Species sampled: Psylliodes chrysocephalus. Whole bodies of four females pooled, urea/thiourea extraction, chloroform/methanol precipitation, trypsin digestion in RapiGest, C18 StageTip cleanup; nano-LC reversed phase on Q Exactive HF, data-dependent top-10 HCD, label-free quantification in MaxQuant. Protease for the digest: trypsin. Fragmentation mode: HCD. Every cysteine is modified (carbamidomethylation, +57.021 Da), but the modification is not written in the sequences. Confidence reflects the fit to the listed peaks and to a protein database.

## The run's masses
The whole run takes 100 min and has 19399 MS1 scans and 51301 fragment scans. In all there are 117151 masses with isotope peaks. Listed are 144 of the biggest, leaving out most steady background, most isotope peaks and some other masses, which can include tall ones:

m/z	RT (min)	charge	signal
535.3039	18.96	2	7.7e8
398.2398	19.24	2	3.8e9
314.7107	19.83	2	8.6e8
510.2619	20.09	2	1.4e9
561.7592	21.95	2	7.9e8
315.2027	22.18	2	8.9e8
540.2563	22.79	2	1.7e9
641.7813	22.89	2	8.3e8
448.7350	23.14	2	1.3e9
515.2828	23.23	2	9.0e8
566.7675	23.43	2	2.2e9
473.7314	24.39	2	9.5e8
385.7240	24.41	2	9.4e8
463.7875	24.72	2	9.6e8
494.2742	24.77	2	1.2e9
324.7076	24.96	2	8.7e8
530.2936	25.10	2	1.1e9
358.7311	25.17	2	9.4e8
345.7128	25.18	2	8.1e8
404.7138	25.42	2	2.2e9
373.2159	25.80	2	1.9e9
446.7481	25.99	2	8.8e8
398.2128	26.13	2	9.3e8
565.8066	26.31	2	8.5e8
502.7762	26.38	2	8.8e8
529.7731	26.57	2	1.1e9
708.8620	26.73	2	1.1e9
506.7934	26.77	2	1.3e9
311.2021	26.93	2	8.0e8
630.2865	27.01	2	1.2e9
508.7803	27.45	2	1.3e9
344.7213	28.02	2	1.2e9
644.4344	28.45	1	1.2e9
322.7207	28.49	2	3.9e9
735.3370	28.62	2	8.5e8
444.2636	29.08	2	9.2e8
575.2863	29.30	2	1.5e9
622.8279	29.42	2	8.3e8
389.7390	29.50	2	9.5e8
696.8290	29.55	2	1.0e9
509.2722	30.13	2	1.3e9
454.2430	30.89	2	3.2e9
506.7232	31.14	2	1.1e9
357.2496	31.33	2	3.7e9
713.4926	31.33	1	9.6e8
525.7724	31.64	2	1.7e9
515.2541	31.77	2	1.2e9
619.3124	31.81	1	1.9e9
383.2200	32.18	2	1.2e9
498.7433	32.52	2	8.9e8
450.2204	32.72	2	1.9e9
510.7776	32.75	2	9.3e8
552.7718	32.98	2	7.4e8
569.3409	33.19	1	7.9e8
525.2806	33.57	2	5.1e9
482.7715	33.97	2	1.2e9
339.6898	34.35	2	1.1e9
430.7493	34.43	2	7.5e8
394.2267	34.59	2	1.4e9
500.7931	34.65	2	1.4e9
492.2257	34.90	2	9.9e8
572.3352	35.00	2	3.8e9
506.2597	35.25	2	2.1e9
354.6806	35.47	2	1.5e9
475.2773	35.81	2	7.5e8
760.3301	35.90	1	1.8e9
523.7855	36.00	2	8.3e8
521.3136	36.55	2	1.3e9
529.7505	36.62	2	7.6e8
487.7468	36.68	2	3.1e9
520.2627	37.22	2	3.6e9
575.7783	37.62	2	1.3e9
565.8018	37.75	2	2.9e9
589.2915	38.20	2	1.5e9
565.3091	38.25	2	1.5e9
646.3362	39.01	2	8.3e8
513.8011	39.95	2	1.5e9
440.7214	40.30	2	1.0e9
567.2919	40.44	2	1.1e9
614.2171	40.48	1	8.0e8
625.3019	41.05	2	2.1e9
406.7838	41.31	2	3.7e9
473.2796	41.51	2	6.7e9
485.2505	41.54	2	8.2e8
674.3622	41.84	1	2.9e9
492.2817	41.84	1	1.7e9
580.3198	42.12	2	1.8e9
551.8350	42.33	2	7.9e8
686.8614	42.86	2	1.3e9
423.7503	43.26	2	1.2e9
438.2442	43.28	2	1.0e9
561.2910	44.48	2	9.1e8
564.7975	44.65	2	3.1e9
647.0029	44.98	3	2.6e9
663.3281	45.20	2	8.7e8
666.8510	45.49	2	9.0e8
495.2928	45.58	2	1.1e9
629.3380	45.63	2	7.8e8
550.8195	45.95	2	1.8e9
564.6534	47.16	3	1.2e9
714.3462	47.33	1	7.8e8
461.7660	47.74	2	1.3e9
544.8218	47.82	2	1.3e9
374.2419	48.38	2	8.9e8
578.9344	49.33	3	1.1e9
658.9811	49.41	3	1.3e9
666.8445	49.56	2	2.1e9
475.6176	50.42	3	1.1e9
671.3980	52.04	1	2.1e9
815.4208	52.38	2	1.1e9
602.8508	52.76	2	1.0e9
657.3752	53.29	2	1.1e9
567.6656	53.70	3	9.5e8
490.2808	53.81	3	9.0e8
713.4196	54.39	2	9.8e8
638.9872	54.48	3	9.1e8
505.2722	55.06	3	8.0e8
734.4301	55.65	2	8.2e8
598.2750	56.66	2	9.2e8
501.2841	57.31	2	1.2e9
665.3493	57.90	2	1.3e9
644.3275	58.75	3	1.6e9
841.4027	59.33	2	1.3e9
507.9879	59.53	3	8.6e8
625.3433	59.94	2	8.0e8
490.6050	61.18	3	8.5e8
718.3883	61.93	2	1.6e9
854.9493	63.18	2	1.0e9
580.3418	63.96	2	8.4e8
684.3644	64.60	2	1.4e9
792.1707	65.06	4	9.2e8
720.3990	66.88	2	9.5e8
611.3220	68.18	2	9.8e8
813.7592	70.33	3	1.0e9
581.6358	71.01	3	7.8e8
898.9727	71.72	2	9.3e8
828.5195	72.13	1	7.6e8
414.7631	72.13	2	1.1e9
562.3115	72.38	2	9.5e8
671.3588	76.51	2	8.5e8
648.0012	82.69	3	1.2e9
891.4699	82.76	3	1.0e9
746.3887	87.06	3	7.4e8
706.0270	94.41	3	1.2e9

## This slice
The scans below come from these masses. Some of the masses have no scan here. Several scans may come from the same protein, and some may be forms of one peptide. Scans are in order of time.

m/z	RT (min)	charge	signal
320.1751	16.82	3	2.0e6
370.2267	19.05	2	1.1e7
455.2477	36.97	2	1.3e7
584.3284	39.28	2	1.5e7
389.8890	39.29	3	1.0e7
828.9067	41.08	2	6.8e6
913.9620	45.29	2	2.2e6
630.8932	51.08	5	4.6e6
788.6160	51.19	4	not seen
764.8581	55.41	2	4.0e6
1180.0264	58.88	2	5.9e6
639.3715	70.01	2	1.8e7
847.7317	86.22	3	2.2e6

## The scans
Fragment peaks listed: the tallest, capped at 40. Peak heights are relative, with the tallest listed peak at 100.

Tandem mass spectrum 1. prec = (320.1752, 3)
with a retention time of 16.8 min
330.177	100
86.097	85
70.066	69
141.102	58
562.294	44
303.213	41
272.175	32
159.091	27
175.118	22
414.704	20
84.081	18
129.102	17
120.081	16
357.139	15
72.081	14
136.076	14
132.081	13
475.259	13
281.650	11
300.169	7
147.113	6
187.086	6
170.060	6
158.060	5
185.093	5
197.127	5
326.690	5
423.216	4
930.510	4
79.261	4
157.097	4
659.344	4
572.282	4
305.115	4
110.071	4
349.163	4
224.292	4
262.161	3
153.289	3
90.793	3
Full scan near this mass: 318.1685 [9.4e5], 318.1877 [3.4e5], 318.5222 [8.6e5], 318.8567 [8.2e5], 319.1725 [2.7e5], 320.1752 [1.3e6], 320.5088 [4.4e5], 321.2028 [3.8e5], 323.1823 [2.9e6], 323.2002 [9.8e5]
Interpretation: LWPSGDKR [0.99]
From: PurE domain-containing protein (PSYICH_LOCUS7516, A0A9P0GA29)
Peak annotations:
70.07  immonium P
84.08  immonium K-17
86.10  immonium L/I
157.10  int. PS-28
159.09  immonium W
175.12  y1
185.09  int. PS
272.18  a2
281.65  y5^2
300.17  b2
303.21  y2
330.18  y6^2
357.14  int. PSGD
414.70  y7-17^2
423.22  y7^2
475.26  y4
562.29  y5
659.34  y6

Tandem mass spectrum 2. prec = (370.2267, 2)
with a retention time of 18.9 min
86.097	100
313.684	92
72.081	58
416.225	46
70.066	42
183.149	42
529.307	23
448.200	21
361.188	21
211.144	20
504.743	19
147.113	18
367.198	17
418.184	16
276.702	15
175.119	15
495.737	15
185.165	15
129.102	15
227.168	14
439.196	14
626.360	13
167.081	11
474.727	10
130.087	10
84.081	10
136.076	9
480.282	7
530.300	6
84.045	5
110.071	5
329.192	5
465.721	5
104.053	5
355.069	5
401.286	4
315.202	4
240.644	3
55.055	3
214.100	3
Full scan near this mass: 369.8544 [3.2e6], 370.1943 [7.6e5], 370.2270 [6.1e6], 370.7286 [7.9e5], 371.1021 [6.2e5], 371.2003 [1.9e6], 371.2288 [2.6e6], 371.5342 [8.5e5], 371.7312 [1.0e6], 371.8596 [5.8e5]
Interpretation: LPLPGSR [0.55]; else another sequence or form [0.45]
From: CAP-Gly domain-containing protein (PSYICH_LOCUS7234, A0A9P0GB11), if the peptide is right
Peak annotations:
70.07  immonium P
86.10  immonium L/I
175.12  y1
183.15  a2
211.14  b2
313.68  y6^2
416.23  y4
529.31  y5
626.36  y6

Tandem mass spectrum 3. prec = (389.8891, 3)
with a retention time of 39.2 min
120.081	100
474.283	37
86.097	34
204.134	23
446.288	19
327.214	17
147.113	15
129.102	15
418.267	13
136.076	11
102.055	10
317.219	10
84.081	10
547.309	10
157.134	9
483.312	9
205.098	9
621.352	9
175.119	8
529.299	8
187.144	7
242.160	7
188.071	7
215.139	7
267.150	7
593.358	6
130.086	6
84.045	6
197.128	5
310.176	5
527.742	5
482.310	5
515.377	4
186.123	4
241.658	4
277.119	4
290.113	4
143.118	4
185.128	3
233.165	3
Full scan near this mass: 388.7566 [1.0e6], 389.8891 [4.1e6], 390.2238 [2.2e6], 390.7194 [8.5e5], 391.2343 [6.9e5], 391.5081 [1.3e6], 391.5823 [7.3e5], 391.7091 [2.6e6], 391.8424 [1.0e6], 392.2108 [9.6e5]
Interpretation: RLGFFETLGK [0.99]
From: PurE domain-containing protein (PSYICH_LOCUS7516, A0A9P0GA29)
Peak annotations:
84.05  immonium E-18
84.08  immonium K-17
86.10  immonium L/I
102.06  immonium E
120.08  immonium F
129.10  y1-18
130.09  y1-17
147.11  y1
186.12  y2-18
187.14  int. TL-28
197.13  int. TL-18
204.13  y2
205.10  int. GF
215.14  int. TL
277.12  int. FE
317.22  y3
327.21  b3
418.27  y4
446.29  a4
474.28  b4
529.30  y5-18
547.31  y5
593.36  a5
621.35  b5

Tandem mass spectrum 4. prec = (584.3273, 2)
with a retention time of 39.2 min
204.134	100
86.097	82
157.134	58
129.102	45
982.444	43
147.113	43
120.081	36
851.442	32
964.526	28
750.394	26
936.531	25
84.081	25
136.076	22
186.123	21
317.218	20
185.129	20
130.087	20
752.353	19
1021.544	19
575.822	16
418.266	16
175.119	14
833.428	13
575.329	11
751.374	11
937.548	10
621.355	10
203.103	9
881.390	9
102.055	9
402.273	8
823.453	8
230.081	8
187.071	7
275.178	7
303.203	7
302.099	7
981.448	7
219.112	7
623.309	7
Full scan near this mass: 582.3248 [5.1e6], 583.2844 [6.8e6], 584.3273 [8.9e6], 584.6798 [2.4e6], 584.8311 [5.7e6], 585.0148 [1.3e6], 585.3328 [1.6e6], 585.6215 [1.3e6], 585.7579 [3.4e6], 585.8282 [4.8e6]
Same neutral mass as scan 3, in a different charge state and at about the same time. The peaks in common include scan 3's b5, y1, y2, y3 and y4.
Interpretation: RLGFFETLGK [0.99]
From: PurE domain-containing protein (PSYICH_LOCUS7516, A0A9P0GA29)
Peak annotations:
84.08  immonium K-17
86.10  immonium L/I
102.06  immonium E
120.08  immonium F
129.10  y1-18
130.09  y1-17
147.11  y1
186.12  y2-18
204.13  y2
317.22  y3
418.27  y4
575.33  p-18^2
575.82  p-17^2
621.36  b5
750.39  b6
833.43  b7-18
851.44  b7
936.53  a8
964.53  b8
1021.54  b9

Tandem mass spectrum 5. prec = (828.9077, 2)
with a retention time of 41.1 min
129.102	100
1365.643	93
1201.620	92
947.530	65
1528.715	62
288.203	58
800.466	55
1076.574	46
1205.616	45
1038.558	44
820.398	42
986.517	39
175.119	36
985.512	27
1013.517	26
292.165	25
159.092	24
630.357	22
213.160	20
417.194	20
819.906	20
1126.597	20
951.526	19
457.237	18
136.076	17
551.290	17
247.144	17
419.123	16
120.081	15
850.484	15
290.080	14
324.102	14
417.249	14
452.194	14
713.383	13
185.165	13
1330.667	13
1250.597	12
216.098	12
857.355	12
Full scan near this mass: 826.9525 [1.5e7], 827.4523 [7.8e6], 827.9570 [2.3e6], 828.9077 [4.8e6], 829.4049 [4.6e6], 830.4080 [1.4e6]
Interpretation: KYCEEFGLNVEIR [0.99]
From: PurE domain-containing protein (PSYICH_LOCUS7516, A0A9P0GA29)
Peak annotations:
120.08  immonium F
136.08  immonium Y
175.12  y1
288.20  y2
290.08  int. CE
292.17  b2
324.10  int. YC
417.25  y3
419.12  int. CEE
452.19  b3
630.36  y5
800.47  y7
819.91  p-18^2
820.40  p-17^2
857.36  b6
947.53  y8
1076.57  y9
1205.62  y10
1365.64  y11
1528.72  y12

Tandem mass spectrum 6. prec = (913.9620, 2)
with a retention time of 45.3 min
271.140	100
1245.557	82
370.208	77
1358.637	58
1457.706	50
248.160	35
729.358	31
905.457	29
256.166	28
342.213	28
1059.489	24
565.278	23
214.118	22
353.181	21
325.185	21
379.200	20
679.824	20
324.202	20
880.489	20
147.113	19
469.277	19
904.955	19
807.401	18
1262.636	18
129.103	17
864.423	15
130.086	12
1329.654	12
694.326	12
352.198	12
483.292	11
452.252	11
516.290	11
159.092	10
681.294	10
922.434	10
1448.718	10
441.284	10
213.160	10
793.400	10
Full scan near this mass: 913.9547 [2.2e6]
Interpretation: VNGVVIGEHEVEWMTK [0.99]
From: PurE domain-containing protein (PSYICH_LOCUS7516, A0A9P0GA29)
Peak annotations:
129.10  y1-18
130.09  y1-17
147.11  y1
159.09  immonium W
213.16  int. VI
214.12  b2
248.16  y2
256.17  int. GVV
271.14  b3
342.21  a4
352.20  b4-18
353.18  b4-17
370.21  b4
379.20  y3
441.28  a5
452.25  b5-17
469.28  b5
565.28  y4
679.82  y11^2
694.33  y5
729.36  y12^2
807.40  y14^2
864.42  y15^2
904.96  p-18^2
905.46  p-18^2 isotope
922.43  y7
1059.49  y8
1245.56  y10
1262.64  b12
1358.64  y11
1448.72  b13
1457.71  y12

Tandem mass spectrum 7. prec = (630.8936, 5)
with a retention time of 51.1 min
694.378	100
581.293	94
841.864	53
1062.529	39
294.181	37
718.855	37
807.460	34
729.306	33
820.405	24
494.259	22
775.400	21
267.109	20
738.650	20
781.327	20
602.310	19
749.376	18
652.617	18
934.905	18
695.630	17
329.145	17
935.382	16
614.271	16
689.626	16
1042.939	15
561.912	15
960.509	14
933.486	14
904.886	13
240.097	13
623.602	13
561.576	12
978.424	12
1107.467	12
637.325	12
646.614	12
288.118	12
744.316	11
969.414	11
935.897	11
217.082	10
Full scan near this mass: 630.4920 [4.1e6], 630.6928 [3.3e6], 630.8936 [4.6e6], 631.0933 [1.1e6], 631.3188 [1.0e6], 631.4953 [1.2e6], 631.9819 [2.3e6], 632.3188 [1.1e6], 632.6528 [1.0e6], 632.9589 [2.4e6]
Interpretation: HETFFKDDANHDPQWSEEQIISAEFK isolated at M+2 [0.90]
From: PurE domain-containing protein (PSYICH_LOCUS7516, A0A9P0GA29)
Peak annotations:
217.08  int. SE
267.11  b2
288.12  int. SAE
294.18  y2
494.26  y4
561.58  b14^3
561.91  b14^3 isotope
581.29  y5
623.60  b15^3
652.62  b16^3
694.38  y6
695.63  b17^3
729.31  b12^2
738.65  b18^3
781.33  b19^3
807.46  y7
841.86  b14^2
934.91  b15^2
969.41  b16-18^2
978.42  b16^2
1042.94  b17^2
1107.47  b18^2

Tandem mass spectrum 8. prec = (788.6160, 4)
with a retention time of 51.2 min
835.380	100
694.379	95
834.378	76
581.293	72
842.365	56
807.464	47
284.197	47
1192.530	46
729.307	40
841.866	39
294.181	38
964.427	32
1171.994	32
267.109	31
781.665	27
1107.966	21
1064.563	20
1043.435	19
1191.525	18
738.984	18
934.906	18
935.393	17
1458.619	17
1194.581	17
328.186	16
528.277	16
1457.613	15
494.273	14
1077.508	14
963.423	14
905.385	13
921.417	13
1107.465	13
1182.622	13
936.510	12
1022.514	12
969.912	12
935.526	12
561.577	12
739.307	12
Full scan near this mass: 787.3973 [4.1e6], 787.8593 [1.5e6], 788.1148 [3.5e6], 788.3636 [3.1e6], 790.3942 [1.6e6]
Interpretation: HETFFKDDANHDPQWSEEQIISAEFK isolated at M+3 [0.90]
From: PurE domain-containing protein (PSYICH_LOCUS7516, A0A9P0GA29)
Peak annotations:
267.11  b2
294.18  y2
561.58  b14^3
581.29  y5
694.38  y6
729.31  b12^2
807.46  y7
841.87  b14^2
842.37  b14^2 isotope
934.91  b15^2
935.53  y8
969.91  b16-17^2
1064.56  y9
1107.47  b18^2
1107.97  b18^2 isotope
1457.61  b12
1458.62  b12 isotope

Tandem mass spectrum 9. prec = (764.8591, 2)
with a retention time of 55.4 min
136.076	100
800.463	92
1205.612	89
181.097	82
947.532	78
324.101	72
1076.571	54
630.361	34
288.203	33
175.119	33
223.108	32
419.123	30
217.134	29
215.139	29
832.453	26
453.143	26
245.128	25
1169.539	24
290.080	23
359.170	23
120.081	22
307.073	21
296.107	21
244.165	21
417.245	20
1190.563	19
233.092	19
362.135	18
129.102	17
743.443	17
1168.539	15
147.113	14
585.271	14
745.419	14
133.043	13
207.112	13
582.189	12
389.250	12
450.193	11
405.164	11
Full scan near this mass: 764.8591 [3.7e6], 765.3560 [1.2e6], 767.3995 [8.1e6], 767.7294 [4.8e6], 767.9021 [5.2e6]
Against scan 5, this peptide measures about 128.10 Da lighter. Shared peaks include scan 5's y1, y2, y3, y5, y7, y8, y9 and y10. Moved by the same mass: scan 5's b3 to 324.10 (b2 here).
Interpretation: YCEEFGLNVEIR [0.99]
From: PurE domain-containing protein (PSYICH_LOCUS7516, A0A9P0GA29)
Peak annotations:
120.08  immonium F
133.04  immonium C(cam)
136.08  immonium Y
175.12  y1
288.20  y2
290.08  int. CE
296.11  a2
324.10  b2
417.25  y3
419.12  int. CEE
453.14  b3
582.19  b4
630.36  y5
743.44  y6
800.46  y7
947.53  y8
1076.57  y9
1205.61  y10

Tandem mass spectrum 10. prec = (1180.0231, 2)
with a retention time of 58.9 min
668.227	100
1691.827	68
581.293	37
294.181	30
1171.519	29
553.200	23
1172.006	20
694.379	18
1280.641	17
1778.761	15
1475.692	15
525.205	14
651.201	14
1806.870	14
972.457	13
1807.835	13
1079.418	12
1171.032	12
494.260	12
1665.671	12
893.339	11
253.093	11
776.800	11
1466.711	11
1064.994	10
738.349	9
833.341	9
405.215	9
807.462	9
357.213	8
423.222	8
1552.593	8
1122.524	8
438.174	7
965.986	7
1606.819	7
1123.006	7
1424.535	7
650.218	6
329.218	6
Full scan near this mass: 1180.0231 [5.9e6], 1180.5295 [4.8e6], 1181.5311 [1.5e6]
Interpretation: DDANHDPQWSEEQIISAEFK [0.99]
From: PurE domain-containing protein (PSYICH_LOCUS7516, A0A9P0GA29)
Peak annotations:
253.09  int. HD
294.18  y2
405.22  y3-18
423.22  y3
438.17  int. DANH
494.26  y4
525.21  a5
553.20  b5
581.29  y5
650.22  b6-18
651.20  b6-17
668.23  b6
694.38  y6
776.80  b13^2
807.46  y7
833.34  b14^2
893.34  b8
972.46  y16^2
1064.99  y18^2
1079.42  b9
1122.52  y19^2
1171.03  p-18^2
1171.52  p-17^2
1280.64  y11
1424.54  b12
1466.71  y12
1552.59  b13
1665.67  b14
1691.83  y14
1778.76  b15
1806.87  y15

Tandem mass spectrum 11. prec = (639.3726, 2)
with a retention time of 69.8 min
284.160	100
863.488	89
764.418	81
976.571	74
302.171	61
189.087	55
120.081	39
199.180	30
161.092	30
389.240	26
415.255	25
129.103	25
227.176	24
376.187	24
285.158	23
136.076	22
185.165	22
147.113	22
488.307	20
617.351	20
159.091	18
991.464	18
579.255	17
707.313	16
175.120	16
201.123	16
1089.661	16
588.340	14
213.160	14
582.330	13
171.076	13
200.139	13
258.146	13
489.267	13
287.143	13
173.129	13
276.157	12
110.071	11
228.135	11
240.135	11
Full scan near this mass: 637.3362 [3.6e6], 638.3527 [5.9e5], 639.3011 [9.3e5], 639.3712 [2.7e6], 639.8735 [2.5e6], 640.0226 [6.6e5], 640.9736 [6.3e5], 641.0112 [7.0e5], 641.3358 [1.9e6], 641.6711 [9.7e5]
Interpretation: TSILVFEVLEK [0.99]
From: PurE domain-containing protein (PSYICH_LOCUS7516, A0A9P0GA29)
Peak annotations:
120.08  immonium F
129.10  y1-18
147.11  y1
161.09  a2
171.08  b2-18
173.13  int. SI-28
185.17  int. LV-28
189.09  b2
199.18  int. IL-28
201.12  int. SI
213.16  int. LV
227.18  int. IL
258.15  y2-18
276.16  y2
284.16  b3-18
302.17  b3
376.19  int. VFE
389.24  y3
415.26  b4
488.31  y4
617.35  y5
764.42  y6
863.49  y7
976.57  y8
1089.66  y9

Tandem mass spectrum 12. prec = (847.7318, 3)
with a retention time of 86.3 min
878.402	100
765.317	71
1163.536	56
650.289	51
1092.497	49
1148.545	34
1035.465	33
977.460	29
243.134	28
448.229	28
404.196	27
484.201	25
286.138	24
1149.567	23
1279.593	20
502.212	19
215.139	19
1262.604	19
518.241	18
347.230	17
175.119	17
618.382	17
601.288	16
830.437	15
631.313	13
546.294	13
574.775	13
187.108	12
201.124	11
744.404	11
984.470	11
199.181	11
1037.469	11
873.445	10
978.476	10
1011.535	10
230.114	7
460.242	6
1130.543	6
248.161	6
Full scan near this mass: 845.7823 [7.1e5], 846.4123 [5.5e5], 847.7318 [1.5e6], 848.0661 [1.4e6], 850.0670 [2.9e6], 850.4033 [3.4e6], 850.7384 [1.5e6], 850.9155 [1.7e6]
Interpretation: IEFGVDSTGELMVADVIDSDSWR [0.99]
From: PurE domain-containing protein (PSYICH_LOCUS7516, A0A9P0GA29)
Peak annotations:
175.12  y1
215.14  a2
243.13  b2
286.14  int. VAD
448.23  y3
546.29  b5
650.29  y5
765.32  y6
878.40  y7
977.46  y8
1035.47  b10
1092.50  y9
1130.54  b11-18
1148.55  b11
1163.54  y10
1262.60  y11
1279.59  b12

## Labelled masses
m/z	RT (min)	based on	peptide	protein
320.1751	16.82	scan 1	LWPSGDKR	PurE domain-containing protein (A0A9P0GA29)
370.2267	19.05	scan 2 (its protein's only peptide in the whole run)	LPLPGSR (uncertain)	CAP-Gly domain-containing protein (A0A9P0GB11), if the peptide is right (rests on one peptide)
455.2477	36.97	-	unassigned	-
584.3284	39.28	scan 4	RLGFFETLGK	PurE domain-containing protein (A0A9P0GA29)
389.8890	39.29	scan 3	RLGFFETLGK	PurE domain-containing protein (A0A9P0GA29)
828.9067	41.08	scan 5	KYCEEFGLNVEIR	PurE domain-containing protein (A0A9P0GA29)
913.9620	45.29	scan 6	VNGVVIGEHEVEWMTK	PurE domain-containing protein (A0A9P0GA29)
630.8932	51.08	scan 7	HETFFKDDANHDPQWSEEQIISAEFK isolated at M+2	PurE domain-containing protein (A0A9P0GA29)
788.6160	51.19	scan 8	HETFFKDDANHDPQWSEEQIISAEFK isolated at M+3	PurE domain-containing protein (A0A9P0GA29)
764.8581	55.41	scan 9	YCEEFGLNVEIR	PurE domain-containing protein (A0A9P0GA29)
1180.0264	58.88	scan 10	DDANHDPQWSEEQIISAEFK	PurE domain-containing protein (A0A9P0GA29)
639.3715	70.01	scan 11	TSILVFEVLEK	PurE domain-containing protein (A0A9P0GA29)
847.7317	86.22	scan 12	IEFGVDSTGELMVADVIDSDSWR	PurE domain-containing protein (A0A9P0GA29)

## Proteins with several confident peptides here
- Scans 1, 3, 4, 5, 6, 7, 8, 9, 10, 11 and 12: 9 peptides of PurE domain-containing protein (PSYICH_LOCUS7516, A0A9P0GA29). These scans cover residues 132-184, 198-228, 290-302 and 410-419 of its 426 residues.